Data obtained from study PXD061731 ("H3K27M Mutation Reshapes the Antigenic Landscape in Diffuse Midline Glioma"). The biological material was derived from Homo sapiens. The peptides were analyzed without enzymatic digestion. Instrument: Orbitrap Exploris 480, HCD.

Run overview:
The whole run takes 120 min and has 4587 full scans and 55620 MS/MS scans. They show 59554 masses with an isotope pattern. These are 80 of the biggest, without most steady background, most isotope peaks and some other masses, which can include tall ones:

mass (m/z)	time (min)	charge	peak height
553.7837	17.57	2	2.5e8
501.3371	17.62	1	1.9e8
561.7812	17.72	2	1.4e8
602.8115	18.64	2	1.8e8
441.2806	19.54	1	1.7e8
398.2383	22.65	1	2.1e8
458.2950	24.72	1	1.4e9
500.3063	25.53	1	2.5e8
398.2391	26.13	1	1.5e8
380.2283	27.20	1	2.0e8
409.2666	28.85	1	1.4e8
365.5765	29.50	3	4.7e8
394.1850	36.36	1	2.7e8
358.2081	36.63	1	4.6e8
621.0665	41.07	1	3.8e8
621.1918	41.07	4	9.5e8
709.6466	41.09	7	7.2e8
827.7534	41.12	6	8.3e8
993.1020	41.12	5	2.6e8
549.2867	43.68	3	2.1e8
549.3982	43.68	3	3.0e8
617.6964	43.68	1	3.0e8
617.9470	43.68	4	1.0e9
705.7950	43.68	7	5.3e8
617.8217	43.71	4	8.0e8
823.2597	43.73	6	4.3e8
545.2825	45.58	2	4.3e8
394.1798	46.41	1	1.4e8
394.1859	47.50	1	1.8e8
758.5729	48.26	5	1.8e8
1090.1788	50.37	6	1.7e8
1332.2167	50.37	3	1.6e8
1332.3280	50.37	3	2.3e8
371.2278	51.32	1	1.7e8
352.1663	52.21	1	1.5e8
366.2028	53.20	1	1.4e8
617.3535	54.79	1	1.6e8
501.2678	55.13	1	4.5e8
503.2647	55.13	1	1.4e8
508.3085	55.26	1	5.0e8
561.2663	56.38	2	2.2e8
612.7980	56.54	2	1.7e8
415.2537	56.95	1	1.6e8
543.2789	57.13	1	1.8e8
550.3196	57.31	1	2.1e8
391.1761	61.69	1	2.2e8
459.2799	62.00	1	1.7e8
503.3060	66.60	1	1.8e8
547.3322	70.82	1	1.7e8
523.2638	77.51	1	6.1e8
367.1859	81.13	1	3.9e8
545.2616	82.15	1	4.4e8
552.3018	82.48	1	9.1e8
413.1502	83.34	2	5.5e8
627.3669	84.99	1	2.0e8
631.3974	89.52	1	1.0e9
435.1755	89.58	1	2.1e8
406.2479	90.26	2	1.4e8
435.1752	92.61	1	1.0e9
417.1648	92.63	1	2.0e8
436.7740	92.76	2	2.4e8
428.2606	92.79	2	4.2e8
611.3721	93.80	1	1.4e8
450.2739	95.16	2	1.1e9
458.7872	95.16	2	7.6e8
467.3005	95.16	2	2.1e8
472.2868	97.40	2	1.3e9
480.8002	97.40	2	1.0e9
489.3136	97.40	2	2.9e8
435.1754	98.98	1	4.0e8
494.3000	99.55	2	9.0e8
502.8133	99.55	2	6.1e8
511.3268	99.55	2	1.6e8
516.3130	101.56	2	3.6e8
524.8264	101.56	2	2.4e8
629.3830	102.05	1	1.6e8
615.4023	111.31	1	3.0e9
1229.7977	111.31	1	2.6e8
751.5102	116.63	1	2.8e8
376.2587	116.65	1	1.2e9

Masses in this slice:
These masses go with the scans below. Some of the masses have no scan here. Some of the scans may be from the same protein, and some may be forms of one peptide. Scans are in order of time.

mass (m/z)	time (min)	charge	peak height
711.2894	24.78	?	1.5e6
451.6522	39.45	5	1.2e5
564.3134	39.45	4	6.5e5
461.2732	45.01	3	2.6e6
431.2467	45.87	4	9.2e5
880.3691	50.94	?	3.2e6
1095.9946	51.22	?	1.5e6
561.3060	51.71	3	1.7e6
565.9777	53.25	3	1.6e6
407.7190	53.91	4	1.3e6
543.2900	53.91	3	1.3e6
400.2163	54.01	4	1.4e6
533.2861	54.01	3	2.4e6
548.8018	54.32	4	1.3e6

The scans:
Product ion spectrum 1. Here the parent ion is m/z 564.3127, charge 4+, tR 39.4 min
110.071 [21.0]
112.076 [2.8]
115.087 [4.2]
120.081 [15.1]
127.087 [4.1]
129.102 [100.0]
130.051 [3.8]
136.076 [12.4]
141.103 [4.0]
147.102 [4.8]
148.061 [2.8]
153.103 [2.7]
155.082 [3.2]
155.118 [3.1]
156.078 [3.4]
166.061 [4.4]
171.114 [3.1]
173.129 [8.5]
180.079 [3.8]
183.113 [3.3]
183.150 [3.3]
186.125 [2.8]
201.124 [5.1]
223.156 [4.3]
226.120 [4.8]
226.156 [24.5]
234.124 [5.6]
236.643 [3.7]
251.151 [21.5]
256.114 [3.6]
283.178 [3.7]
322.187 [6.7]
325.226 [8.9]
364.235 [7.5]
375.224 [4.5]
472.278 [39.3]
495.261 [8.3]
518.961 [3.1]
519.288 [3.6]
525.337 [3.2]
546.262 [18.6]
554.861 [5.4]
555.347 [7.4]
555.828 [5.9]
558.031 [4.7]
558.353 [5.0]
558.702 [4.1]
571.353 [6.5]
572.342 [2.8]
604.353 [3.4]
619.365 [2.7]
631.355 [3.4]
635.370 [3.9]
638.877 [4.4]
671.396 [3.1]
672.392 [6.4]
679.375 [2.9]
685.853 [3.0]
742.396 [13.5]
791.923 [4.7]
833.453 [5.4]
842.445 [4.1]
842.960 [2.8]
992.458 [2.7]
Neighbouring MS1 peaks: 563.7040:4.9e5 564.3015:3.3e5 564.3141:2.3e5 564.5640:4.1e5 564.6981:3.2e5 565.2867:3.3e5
Possible identities: {"LHLKGPKMKGDYDVTVPKVE": 0.90}
Explained peaks: 110.071 = imm H, 130.051 = y1-H2O, 136.076 = imm Y, 148.061 = y1, 223.156 = a2, 236.643 = y4++, 251.151 = b2, 283.178 = int(KGP), 325.226 = int(VPK), 364.235 = b3, 375.224 = y3, 472.278 = y4, 495.261 = b13+++, 571.353 = y5, 672.392 = y6, 742.396 = b13++, 791.923 = b14++, 833.453 = b15-H2O++, 842.445 = b15++

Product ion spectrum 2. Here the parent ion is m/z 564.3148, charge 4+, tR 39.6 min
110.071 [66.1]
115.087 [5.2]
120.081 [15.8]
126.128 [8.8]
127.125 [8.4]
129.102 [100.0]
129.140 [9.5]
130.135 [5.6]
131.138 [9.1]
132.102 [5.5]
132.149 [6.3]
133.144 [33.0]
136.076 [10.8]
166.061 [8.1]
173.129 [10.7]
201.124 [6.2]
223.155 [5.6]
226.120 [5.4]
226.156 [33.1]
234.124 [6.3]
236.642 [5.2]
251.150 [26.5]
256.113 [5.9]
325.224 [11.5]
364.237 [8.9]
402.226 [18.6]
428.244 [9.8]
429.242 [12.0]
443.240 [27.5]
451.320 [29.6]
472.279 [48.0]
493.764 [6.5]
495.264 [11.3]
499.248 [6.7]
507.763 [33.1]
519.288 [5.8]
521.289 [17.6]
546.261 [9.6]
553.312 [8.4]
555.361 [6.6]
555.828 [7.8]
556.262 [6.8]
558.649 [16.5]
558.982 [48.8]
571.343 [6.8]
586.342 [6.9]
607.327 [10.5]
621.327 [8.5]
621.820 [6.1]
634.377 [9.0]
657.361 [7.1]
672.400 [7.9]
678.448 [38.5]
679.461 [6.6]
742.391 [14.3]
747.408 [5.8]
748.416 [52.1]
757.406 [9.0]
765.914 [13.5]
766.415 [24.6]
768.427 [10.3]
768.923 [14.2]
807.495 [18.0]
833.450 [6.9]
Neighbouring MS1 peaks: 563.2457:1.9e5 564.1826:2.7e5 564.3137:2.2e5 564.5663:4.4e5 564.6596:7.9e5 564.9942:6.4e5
The same precursor as scan 1 and at about the same time. Shared peaks include scan 1's b2, b3, b13++, b13+++, y4, y4++, y5 and y6.
Possible identities: {"LHLKGPKMKGDYDVTVPKVE": 0.90}
Explained peaks: 110.071 = imm H, 136.076 = imm Y, 223.155 = a2, 236.642 = y4++, 251.150 = b2, 325.224 = int(VPK), 364.237 = b3, 472.279 = y4, 495.264 = b13+++, 571.343 = y5, 672.400 = y6, 742.391 = b13++, 833.450 = b15-H2O++

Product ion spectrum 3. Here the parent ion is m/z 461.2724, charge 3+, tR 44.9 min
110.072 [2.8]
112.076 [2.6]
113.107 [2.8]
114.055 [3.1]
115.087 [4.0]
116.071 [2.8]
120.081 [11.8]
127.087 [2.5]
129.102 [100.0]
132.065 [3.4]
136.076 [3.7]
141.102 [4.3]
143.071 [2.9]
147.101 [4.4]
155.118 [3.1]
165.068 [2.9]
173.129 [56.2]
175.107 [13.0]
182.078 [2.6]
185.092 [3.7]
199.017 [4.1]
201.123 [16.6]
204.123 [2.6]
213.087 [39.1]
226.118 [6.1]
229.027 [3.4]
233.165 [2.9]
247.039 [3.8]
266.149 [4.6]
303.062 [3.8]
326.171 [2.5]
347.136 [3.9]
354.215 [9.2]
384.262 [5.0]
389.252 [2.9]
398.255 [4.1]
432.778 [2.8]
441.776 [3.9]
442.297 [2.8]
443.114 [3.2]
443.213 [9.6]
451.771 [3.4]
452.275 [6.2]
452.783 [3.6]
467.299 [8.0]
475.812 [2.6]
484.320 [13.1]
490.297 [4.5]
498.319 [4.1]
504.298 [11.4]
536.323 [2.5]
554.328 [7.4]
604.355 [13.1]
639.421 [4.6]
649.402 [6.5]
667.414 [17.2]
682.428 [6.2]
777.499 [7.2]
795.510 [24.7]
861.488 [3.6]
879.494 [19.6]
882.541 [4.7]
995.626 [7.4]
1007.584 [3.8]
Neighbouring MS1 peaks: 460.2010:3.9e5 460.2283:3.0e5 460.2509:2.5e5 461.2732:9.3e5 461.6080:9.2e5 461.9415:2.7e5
Possible identities: {"SIKPQKISIPDVG": 0.99}
Explained peaks: 173.129 = a2, 175.107 = y2, 201.123 = b2, 326.171 = int(IPD), 354.215 = int(KPQ), 389.252 = b7-H2O++, 398.255 = b7++, 441.776 = b8++, 467.299 = int(IKPQ), 498.319 = b9++, 536.323 = b5-H2O, 554.328 = b5, 604.355 = b11++, 667.414 = int(PQKISI), 682.428 = b6, 777.499 = b7-H2O, 795.510 = b7, 882.541 = b8, 995.626 = b9

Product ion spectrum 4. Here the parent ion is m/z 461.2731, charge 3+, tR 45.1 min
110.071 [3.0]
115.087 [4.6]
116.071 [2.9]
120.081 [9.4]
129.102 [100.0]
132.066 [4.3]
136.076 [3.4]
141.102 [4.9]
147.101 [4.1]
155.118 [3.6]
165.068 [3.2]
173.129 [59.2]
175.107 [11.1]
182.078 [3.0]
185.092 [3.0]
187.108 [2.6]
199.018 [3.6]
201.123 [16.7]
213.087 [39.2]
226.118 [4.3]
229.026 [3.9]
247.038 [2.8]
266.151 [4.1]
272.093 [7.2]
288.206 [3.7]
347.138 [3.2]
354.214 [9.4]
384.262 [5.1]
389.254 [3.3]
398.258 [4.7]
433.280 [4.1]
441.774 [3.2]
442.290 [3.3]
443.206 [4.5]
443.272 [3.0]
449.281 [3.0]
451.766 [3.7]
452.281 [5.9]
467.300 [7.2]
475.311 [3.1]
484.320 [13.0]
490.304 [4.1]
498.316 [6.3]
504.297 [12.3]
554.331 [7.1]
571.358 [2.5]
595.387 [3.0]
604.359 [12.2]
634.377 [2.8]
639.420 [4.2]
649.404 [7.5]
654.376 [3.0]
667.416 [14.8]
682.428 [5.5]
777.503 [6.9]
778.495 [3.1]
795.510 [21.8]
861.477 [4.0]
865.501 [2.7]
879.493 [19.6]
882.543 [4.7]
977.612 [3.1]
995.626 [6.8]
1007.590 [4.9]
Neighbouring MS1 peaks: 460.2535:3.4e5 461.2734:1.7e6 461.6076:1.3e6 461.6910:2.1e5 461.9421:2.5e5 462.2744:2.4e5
The same precursor as scan 3 and at about the same time. Recurring here: that scan's b7, b7++, b8, b8++, b9, b9++, b11++ and y2.
Possible identities: {"SIKPQKISIPDVG": 0.99}
Explained peaks: 173.129 = a2, 175.107 = y2, 201.123 = b2, 354.214 = int(KPQ), 389.254 = b7-H2O++, 398.258 = b7++, 441.774 = b8++, 467.300 = int(IKPQ), 498.316 = b9++, 554.331 = b5, 604.359 = b11++, 667.416 = int(PQKISI), 682.428 = b6, 777.503 = b7-H2O, 795.510 = b7, 882.543 = b8, 977.612 = b9-H2O, 995.626 = b9

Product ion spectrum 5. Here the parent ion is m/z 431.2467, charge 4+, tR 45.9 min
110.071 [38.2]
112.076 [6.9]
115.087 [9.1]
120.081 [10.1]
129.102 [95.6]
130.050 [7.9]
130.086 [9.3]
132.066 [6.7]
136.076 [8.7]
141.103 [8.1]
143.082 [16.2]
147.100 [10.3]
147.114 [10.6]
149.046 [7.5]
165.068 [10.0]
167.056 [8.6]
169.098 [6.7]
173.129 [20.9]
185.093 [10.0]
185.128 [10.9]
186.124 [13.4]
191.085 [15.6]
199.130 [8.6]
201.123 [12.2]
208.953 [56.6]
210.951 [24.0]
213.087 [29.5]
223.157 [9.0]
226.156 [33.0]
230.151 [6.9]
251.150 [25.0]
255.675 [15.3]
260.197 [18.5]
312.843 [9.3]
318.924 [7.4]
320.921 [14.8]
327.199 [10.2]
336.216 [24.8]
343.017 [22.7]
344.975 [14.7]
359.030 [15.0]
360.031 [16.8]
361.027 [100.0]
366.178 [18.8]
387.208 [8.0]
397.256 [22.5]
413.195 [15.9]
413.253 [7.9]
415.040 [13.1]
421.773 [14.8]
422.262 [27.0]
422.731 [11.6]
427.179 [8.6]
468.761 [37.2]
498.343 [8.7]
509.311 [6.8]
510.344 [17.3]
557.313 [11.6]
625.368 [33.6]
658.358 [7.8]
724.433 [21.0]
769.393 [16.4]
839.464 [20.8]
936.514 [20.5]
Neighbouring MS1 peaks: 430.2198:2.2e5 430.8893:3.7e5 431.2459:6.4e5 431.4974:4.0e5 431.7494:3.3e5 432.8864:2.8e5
Possible identities: {"KTPKISMPDVDLHLK": 0.99}
Explained peaks: 110.071 = imm H, 129.102 = y1-H2O, 130.086 = y1-NH3, 147.114 = y1, 199.130 = y3++, 230.151 = b2, 255.675 = y4++, 260.197 = y2, 312.843 = y8+++, 327.199 = b3, 366.178 = int(DLH), 397.256 = y3, 427.179 = int(PDVD), 468.761 = y8++, 510.344 = y4, 557.313 = int(PKISM), 625.368 = y5, 724.433 = y6, 839.464 = y7, 936.514 = y8

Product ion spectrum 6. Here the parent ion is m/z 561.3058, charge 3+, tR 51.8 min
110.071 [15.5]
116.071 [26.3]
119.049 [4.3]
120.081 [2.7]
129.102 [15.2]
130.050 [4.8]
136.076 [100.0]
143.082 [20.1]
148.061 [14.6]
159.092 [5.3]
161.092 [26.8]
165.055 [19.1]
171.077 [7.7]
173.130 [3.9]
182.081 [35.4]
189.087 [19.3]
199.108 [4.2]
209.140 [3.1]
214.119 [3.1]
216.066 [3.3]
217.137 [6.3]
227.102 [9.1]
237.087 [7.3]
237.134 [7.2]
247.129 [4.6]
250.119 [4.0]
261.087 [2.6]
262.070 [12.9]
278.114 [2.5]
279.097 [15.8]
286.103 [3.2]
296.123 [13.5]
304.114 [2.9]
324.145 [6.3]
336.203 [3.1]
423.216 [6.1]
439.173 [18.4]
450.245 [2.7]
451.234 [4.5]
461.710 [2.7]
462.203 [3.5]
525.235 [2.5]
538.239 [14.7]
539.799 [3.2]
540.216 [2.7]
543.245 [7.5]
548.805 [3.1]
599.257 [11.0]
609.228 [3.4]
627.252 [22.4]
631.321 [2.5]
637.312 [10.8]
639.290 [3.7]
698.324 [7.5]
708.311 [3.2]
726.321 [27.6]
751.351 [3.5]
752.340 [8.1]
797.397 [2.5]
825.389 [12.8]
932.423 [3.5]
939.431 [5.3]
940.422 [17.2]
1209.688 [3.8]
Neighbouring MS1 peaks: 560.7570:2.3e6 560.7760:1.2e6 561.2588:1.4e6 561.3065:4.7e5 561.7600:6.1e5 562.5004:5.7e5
Possible identities: {"GPKLKGDVDVSLPEVE": 0.90}
Explained peaks: 130.050 = y1-H2O, 148.061 = y1, 247.129 = y2, 539.799 = b11-H2O++, 548.805 = b11++, 1209.688 = b12

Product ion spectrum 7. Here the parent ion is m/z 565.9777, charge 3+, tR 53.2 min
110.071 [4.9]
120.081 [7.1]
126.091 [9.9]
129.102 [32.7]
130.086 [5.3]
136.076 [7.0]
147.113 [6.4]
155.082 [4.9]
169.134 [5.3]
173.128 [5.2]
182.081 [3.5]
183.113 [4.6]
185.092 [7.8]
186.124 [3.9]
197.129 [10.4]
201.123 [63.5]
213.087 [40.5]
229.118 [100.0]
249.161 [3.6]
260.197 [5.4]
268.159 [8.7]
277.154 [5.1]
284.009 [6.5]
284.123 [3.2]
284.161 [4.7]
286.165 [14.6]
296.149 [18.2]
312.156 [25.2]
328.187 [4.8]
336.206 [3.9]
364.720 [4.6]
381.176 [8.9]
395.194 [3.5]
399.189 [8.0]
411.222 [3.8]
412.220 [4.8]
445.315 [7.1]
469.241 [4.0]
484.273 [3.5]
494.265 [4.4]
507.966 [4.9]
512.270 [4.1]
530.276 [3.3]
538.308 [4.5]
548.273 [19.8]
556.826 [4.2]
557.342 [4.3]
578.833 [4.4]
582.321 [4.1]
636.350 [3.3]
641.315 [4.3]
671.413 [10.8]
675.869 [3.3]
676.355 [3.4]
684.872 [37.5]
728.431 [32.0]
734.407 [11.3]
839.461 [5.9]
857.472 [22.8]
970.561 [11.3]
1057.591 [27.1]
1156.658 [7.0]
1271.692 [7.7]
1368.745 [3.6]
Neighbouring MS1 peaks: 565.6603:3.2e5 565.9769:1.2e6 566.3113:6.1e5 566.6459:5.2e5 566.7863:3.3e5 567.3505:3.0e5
Possible identities: {"VEVPDVSLEGPEGKLK": 0.99}
Explained peaks: 129.102 = y1-H2O, 130.086 = y1-NH3, 147.113 = y1, 155.082 = int(GP), 169.134 = int(VP-CO), 185.092 = int(PD-CO), 186.124 = int(GK), 197.129 = int(VP), 201.123 = a2, 213.087 = int(PD), 229.118 = b2, 260.197 = y2, 284.123 = int(EGP), 312.156 = int(VPD), 328.187 = b3, 336.206 = y6++, 364.720 = y7++, 399.189 = int(PDVS), 411.222 = int(VPDV), 412.220 = int(PEGK), 445.315 = y4, 512.270 = int(PDVSL), 578.833 = y11++, 636.350 = y12++, 641.315 = int(PDVSLE), 671.413 = y6, 675.869 = y13-H2O++, 676.355 = y13-NH3++, 684.872 = y13++, 728.431 = y7, 734.407 = y14++, 839.461 = b8, 857.472 = y8, 970.561 = y9, 1057.591 = y10, 1156.658 = y11, 1271.692 = y12, 1368.745 = y13

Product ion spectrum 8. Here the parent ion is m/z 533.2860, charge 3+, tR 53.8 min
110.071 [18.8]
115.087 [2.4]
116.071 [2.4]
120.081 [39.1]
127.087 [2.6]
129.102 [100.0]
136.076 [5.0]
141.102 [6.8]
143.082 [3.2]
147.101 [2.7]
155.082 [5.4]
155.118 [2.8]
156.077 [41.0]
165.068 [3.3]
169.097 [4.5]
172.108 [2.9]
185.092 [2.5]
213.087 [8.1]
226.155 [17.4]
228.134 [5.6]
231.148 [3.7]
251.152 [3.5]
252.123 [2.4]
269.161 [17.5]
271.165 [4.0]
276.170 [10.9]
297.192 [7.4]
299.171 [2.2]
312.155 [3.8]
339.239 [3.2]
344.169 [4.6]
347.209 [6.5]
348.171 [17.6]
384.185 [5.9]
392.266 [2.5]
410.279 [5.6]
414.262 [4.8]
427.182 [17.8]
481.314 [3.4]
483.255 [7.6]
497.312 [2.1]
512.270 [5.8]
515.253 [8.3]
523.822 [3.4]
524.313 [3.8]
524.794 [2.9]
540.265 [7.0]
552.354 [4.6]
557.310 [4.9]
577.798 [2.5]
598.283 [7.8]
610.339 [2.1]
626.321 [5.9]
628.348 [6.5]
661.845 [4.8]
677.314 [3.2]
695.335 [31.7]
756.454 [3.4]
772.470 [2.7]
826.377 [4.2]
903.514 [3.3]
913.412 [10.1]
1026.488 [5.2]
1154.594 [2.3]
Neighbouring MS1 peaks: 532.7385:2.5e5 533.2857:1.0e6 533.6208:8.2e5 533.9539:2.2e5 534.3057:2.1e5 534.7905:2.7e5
Possible identities: {"FKAPKISMPDVDLH": 0.99}
Explained peaks: 110.071 = imm H, 120.081 = imm F, 141.102 = int(AP-CO), 156.077 = y1, 169.097 = int(AP), 185.092 = int(PD-CO), 213.087 = int(PD), 226.155 = int(PK), 251.152 = y2-H2O, 269.161 = y2, 276.170 = b2, 297.192 = int(KAP), 312.155 = int(PDV), 339.239 = int(PKI), 347.209 = b3, 348.171 = y6++, 384.185 = y3, 410.279 = int(APKI), 427.182 = int(PDVD), 483.255 = y4, 540.265 = int(PDVDL), 557.310 = int(PKISM), 577.798 = y10++, 598.283 = y5, 626.321 = y11++, 661.845 = y12++, 695.335 = y6, 772.470 = b7, 826.377 = y7, 903.514 = b8, 913.412 = y8, 1026.488 = y9, 1154.594 = y10

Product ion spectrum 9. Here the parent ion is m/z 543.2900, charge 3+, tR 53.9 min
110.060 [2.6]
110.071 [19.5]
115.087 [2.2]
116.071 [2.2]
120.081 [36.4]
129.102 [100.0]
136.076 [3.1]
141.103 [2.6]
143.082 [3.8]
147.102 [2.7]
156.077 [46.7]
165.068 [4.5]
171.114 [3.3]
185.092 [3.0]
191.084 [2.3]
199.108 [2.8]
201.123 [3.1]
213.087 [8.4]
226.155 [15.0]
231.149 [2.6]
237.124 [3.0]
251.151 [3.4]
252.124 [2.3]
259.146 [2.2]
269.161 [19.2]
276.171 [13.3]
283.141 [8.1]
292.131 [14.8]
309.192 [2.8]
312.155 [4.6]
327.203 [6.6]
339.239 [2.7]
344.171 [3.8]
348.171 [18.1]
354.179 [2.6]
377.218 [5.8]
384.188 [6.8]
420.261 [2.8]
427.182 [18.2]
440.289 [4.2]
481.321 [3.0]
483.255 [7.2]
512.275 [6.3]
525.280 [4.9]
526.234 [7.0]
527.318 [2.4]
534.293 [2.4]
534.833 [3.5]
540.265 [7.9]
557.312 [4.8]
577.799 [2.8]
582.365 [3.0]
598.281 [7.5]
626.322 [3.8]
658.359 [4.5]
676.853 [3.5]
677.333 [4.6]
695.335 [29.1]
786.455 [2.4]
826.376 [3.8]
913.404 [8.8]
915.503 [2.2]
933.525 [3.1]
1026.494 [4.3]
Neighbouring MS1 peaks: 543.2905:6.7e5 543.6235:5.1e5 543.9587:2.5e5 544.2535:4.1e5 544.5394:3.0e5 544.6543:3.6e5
Possible identities: {"FKTPKISMPDVDLH": 0.99}
Explained peaks: 110.071 = imm H, 120.081 = imm F, 156.077 = y1, 171.114 = int(TP-CO), 185.092 = int(PD-CO), 199.108 = int(TP), 201.123 = int(IS), 213.087 = int(PD), 226.155 = int(PK), 251.151 = y2-H2O, 259.146 = b2-NH3, 269.161 = y2, 276.171 = b2, 309.192 = int(KTP-H2O), 312.155 = int(PDV), 327.203 = int(KTP), 339.239 = int(PKI), 348.171 = y6++, 377.218 = b3, 384.188 = y3, 427.182 = int(PDVD), 440.289 = int(TPKI), 483.255 = y4, 540.265 = int(PDVDL), 557.312 = int(PKISM), 577.799 = y10++, 598.281 = y5, 626.322 = y11++, 676.853 = y12++, 677.333 = y6-H2O, 695.335 = y6, 826.376 = y7, 913.404 = y8, 915.503 = b8-H2O, 933.525 = b8, 1026.494 = y9

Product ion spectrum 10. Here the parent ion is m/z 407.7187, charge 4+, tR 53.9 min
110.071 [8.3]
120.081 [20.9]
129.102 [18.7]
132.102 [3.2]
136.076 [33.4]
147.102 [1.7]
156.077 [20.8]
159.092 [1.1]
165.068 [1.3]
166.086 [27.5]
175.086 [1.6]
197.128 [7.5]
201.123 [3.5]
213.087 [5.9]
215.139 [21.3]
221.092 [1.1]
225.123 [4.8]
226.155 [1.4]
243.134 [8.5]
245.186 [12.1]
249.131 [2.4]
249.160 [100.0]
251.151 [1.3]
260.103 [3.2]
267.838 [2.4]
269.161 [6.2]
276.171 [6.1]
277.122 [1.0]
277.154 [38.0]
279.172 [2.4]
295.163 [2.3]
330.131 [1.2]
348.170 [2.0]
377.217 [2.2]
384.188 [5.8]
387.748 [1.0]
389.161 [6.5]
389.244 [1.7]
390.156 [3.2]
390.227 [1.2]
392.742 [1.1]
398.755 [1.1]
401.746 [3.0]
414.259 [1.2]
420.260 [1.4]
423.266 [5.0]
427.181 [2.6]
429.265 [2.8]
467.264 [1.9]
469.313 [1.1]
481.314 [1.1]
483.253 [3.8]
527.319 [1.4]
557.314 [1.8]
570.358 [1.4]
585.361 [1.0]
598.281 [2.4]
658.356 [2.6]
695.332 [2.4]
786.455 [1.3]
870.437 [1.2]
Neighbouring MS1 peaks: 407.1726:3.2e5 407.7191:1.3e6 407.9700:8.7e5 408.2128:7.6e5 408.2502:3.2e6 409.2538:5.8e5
Same neutral mass as scan 9, at another charge and at about the same time. The peaks in common include scan 9's b3, y1, y2, y3, y4, y5, y6 and y6++.
Possible identities: {"FKTPKISMPDVDLH": 0.99}
Explained peaks: 110.071 = imm H, 120.081 = imm F, 156.077 = y1, 251.151 = y2-H2O, 269.161 = y2, 276.171 = b2, 348.170 = y6++, 377.217 = b3, 384.188 = y3, 392.742 = b7-H2O++, 401.746 = b7++, 467.264 = b8++, 483.253 = y4, 598.281 = y5, 695.332 = y6

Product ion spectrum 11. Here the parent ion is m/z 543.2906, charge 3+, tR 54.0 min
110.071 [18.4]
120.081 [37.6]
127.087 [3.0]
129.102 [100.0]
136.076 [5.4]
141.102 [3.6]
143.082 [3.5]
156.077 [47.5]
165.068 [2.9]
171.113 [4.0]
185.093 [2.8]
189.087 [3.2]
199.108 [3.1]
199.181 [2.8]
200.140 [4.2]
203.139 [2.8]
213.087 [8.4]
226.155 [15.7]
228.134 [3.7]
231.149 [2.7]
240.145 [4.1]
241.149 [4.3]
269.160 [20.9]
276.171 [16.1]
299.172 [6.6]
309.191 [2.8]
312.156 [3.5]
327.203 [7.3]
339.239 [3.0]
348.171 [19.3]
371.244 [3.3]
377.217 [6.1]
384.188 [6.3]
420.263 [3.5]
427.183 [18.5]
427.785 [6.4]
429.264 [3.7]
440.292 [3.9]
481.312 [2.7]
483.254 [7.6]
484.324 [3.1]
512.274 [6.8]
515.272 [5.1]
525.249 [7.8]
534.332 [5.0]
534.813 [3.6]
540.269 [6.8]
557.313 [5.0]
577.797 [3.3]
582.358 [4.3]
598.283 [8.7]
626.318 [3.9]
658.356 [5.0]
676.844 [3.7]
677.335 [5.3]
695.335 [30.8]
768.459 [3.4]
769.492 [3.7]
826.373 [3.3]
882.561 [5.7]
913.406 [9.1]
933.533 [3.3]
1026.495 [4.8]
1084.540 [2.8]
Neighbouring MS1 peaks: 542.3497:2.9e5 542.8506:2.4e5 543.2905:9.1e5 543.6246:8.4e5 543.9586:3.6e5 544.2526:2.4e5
The same precursor as scan 9 and at about the same time. Recurring here: scan 9's y6, y6++, y7, y8, y9, y10++, y11++ and y12++.
Possible identities: {"FKTPKISMPDVDLH": 0.99}
Explained peaks: 110.071 = imm H, 120.081 = imm F, 156.077 = y1, 171.113 = int(TP-CO), 185.093 = int(PD-CO), 199.108 = int(TP), 213.087 = int(PD), 226.155 = int(PK), 269.160 = y2, 276.171 = b2, 309.191 = int(KTP-H2O), 312.156 = int(PDV), 327.203 = int(KTP), 339.239 = int(PKI), 348.171 = y6++, 377.217 = b3, 384.188 = y3, 427.183 = int(PDVD), 483.254 = y4, 540.269 = int(PDVDL), 557.313 = int(PKISM), 577.797 = y10++, 598.283 = y5, 626.318 = y11++, 676.844 = y12++, 695.335 = y6, 826.373 = y7, 913.406 = y8, 1026.495 = y9

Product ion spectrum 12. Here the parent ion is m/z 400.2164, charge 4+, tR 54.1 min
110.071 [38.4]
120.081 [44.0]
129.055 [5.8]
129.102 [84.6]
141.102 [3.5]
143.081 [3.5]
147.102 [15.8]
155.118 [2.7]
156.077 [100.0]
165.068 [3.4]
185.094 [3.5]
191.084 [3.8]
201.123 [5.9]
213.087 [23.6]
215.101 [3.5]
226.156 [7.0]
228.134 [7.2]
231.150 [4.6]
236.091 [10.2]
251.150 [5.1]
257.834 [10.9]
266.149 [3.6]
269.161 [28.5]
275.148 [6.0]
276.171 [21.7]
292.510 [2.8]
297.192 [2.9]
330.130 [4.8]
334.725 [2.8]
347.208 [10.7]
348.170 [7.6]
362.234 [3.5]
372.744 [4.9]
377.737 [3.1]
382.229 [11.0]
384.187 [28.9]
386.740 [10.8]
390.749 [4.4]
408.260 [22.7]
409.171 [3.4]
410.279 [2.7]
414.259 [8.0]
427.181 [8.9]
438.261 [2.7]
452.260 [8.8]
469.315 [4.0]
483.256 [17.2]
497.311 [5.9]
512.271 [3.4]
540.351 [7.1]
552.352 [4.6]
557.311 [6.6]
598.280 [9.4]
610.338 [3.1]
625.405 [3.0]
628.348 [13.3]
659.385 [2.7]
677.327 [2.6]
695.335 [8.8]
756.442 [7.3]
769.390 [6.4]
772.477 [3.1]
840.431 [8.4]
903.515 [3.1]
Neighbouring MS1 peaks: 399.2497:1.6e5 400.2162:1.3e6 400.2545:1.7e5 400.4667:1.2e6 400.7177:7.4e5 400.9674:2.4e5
Same neutral mass as scan 8, in a different charge state and at about the same time. The peaks in common include that scan's b8, y1, y2, y3, y4, y5, y6 and y6++.
Possible identities: {"FKAPKISMPDVDLH": 0.99}
Explained peaks: 110.071 = imm H, 120.081 = imm F, 156.077 = y1, 201.123 = int(IS), 213.087 = int(PD), 215.101 = int(DV), 226.156 = int(PK), 251.150 = y2-H2O, 269.161 = y2, 276.171 = b2, 297.192 = int(KAP), 330.130 = int(DVD), 347.208 = b3, 348.170 = y6++, 377.737 = b7-H2O++, 384.187 = y3, 386.740 = b7++, 410.279 = int(APKI), 427.181 = int(PDVD), 452.260 = b8++, 483.256 = y4, 557.311 = int(PKISM), 598.280 = y5, 677.327 = y6-H2O, 695.335 = y6, 772.477 = b7, 903.515 = b8

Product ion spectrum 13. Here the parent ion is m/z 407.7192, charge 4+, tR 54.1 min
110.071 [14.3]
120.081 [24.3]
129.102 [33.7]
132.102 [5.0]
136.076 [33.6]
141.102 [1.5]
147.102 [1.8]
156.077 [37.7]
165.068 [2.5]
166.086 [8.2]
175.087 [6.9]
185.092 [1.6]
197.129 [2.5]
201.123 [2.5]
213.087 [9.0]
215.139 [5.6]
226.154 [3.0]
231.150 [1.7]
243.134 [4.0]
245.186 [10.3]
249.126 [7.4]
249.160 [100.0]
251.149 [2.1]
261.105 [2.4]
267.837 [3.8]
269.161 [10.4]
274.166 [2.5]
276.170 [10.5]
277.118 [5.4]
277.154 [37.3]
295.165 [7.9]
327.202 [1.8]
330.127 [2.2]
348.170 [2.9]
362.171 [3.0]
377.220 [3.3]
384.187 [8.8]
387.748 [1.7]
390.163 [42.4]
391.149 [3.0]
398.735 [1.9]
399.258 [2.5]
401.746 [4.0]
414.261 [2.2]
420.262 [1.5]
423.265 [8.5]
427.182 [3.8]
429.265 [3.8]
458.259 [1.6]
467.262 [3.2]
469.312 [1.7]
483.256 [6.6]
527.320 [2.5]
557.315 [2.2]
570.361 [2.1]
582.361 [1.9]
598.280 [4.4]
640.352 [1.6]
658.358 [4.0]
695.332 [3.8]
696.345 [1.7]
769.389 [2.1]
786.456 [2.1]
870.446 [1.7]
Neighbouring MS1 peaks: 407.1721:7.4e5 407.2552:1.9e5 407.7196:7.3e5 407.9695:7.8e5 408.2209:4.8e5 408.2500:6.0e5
The same neutral mass as scan 9, at another charge and at about the same time. Shared peaks include that scan's b3, y1, y2, y3, y4, y5, y6 and y6++.
Possible identities: {"FKTPKISMPDVDLH": 0.99}
Explained peaks: 110.071 = imm H, 120.081 = imm F, 156.077 = y1, 251.149 = y2-H2O, 269.161 = y2, 276.170 = b2, 327.202 = int(KTP), 330.127 = int(DVD), 348.170 = y6++, 377.220 = b3, 384.187 = y3, 401.746 = b7++, 427.182 = int(PDVD), 458.259 = b8-H2O++, 467.262 = b8++, 483.256 = y4, 557.315 = int(PKISM), 598.280 = y5, 695.332 = y6

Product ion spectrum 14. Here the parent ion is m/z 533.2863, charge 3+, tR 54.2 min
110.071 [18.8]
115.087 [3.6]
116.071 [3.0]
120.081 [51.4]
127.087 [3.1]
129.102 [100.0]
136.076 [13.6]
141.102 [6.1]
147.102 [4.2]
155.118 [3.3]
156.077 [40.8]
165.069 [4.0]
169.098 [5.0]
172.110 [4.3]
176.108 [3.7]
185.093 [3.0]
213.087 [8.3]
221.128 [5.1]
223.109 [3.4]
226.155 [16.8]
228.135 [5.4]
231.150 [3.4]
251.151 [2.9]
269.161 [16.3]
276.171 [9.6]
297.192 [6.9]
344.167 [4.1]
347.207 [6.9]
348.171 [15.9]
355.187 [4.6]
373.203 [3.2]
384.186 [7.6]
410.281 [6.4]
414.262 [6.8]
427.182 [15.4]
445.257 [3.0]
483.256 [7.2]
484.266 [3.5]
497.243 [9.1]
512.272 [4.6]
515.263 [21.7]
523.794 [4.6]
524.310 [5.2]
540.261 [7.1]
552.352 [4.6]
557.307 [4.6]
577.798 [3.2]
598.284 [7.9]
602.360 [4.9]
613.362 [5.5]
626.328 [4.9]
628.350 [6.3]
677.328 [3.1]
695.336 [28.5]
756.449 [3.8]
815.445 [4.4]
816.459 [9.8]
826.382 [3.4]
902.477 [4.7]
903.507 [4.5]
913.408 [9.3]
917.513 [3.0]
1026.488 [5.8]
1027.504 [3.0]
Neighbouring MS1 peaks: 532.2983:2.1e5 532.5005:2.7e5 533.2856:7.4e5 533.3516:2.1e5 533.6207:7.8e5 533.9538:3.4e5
Same neutral mass as scan 12, at another charge and at about the same time. The peaks in common include that scan's b8, y1, y2, y3, y4, y5, y6 and y6++.
Possible identities: {"FKAPKISMPDVDLH": 0.98}
Explained peaks: 110.071 = imm H, 120.081 = imm F, 141.102 = int(AP-CO), 156.077 = y1, 169.098 = int(AP), 185.093 = int(PD-CO), 213.087 = int(PD), 226.155 = int(PK), 251.151 = y2-H2O, 269.161 = y2, 276.171 = b2, 297.192 = int(KAP), 347.207 = b3, 348.171 = y6++, 384.186 = y3, 427.182 = int(PDVD), 483.256 = y4, 484.266 = y13+++, 577.798 = y10++, 598.284 = y5, 626.328 = y11++, 677.328 = y6-H2O, 695.336 = y6, 826.382 = y7, 903.507 = b8, 913.408 = y8, 1026.488 = y9

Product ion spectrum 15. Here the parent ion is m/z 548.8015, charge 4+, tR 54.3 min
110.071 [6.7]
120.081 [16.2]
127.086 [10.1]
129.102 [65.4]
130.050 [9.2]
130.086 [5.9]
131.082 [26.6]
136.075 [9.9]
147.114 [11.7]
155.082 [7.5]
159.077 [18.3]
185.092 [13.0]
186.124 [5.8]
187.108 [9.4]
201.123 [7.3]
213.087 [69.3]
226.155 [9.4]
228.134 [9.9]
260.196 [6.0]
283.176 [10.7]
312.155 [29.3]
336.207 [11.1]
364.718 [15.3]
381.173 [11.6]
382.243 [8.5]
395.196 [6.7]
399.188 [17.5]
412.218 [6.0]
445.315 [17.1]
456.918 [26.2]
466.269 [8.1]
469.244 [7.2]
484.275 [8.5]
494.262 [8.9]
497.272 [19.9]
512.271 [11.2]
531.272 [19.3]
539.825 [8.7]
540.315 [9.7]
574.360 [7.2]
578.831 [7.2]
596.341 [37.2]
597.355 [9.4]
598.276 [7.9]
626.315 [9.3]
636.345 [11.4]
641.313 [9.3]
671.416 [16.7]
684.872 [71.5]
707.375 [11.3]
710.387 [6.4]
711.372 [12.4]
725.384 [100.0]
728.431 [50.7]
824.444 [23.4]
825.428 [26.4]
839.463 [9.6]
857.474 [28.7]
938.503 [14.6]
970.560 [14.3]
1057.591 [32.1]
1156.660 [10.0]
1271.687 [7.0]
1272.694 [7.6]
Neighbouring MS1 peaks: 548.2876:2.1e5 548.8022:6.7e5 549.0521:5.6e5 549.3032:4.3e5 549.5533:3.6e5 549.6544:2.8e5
Against scan 7, the neutral mass is about 496.27 Da heavier. Shared peaks include that scan's y8, y9, y10, y11, y11++, y12, y12++ and y13++. Moved by the same mass: scan 7's b2 to 725.384 (b7 here), b3 to 824.444 (b8 here).
Possible identities: {"GPKVDVEVPDVSLEGPEGKLK": 0.99}
Explained peaks: 127.086 = a2, 129.102 = y1-H2O, 130.086 = y1-NH3, 147.114 = y1, 155.082 = b2, 185.092 = int(PD-CO), 186.124 = int(GK), 187.108 = int(VS), 201.123 = int(SL), 213.087 = int(PD), 226.155 = int(PK), 260.196 = y2, 283.176 = b3, 312.155 = int(VPD), 336.207 = y6++, 364.718 = y7++, 382.243 = b4, 399.188 = int(PDVS), 412.218 = int(PEGK), 445.315 = y4, 456.918 = y13+++, 497.272 = b5, 512.271 = int(PDVSL), 574.360 = y5, 578.831 = y11++, 596.341 = b6, 636.345 = y12++, 641.313 = int(PDVSLE), 671.416 = y6, 684.872 = y13++, 707.375 = b7-H2O, 725.384 = b7, 728.431 = y7, 824.444 = b8, 839.463 = y8-H2O, 857.474 = y8, 970.560 = y9, 1057.591 = y10, 1156.660 = y11, 1271.687 = y12, 1272.694 = y12 13C

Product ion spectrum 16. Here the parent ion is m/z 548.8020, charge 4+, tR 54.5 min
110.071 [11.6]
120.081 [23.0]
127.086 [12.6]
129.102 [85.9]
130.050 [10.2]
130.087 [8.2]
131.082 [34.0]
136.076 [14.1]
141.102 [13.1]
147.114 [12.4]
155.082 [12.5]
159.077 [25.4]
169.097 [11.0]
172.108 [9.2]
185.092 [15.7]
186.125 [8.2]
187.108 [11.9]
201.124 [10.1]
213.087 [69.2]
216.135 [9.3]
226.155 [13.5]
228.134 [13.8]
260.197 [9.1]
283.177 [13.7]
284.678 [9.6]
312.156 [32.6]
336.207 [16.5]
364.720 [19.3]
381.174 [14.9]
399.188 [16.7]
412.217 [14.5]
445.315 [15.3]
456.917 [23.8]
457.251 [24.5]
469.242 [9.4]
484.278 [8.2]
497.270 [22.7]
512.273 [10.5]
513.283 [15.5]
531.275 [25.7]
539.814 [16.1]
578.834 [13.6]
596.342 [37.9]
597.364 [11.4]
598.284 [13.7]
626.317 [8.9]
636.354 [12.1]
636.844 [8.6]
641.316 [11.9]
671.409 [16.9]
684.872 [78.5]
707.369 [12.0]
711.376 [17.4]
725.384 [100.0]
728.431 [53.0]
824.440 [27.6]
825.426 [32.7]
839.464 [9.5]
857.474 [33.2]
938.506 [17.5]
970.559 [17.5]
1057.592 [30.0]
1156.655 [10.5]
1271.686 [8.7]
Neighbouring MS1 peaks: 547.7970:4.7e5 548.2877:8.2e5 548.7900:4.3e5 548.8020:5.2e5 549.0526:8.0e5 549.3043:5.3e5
Same precursor as scan 15 and at about the same time. The peaks in common include that scan's y8, y9, y10, y11, y11++, y12, y13++ and y13+++.
Possible identities: {"GPKVDVEVPDVSLEGPEGKLK": 0.99}
Explained peaks: 127.086 = a2, 129.102 = y1-H2O, 130.087 = y1-NH3, 147.114 = y1, 155.082 = b2, 169.097 = int(VS-H2O), 185.092 = int(PD-CO), 186.125 = int(GK), 187.108 = int(VS), 201.124 = int(SL), 213.087 = int(PD), 226.155 = int(PK), 260.197 = y2, 283.177 = b3, 312.156 = int(VPD), 336.207 = y6++, 364.720 = y7++, 399.188 = int(PDVS), 412.217 = int(PEGK), 445.315 = y4, 456.917 = y13+++, 457.251 = y13+++ 13C, 497.270 = b5, 512.273 = int(PDVSL), 578.834 = y11++, 596.342 = b6, 641.316 = int(PDVSLE), 671.409 = y6, 684.872 = y13++, 707.369 = b7-H2O, 725.384 = b7, 728.431 = y7, 839.464 = y8-H2O, 857.474 = y8, 970.559 = y9, 1057.592 = y10, 1156.655 = y11, 1271.686 = y12

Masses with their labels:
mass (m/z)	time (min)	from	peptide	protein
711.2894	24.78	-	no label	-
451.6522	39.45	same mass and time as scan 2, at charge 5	LHLKGPKMKGDYDVTVPKVE	AHNAK
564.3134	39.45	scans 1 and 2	LHLKGPKMKGDYDVTVPKVE	AHNAK
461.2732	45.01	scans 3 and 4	SIKPQKISIPDVG	AHNAK
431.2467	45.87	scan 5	KTPKISMPDVDLHLK	AHNAK
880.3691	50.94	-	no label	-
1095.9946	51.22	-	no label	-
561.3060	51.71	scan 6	GPKLKGDVDVSLPEVE	AHNAK
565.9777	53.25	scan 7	VEVPDVSLEGPEGKLK	AHNAK
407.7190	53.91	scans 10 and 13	FKTPKISMPDVDLH	AHNAK
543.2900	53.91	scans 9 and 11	FKTPKISMPDVDLH	AHNAK
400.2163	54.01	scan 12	FKAPKISMPDVDLH	AHNAK
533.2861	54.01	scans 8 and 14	FKAPKISMPDVDLH	AHNAK
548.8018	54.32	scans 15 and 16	GPKVDVEVPDVSLEGPEGKLK	AHNAK

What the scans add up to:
- Scans 1, 2, 3, 4, 5, 6, 7, 8, 9, 10, 11, 12, 13, 14, 15 and 16: 8 peptides of Neuroblast differentiation-associated protein AHNAK (AHNAK, Q09666). These scans cover residues 1190-1205, 1287-1307, 1334-1349, 1445-1477 and 1648-1661 of its 5890 residues.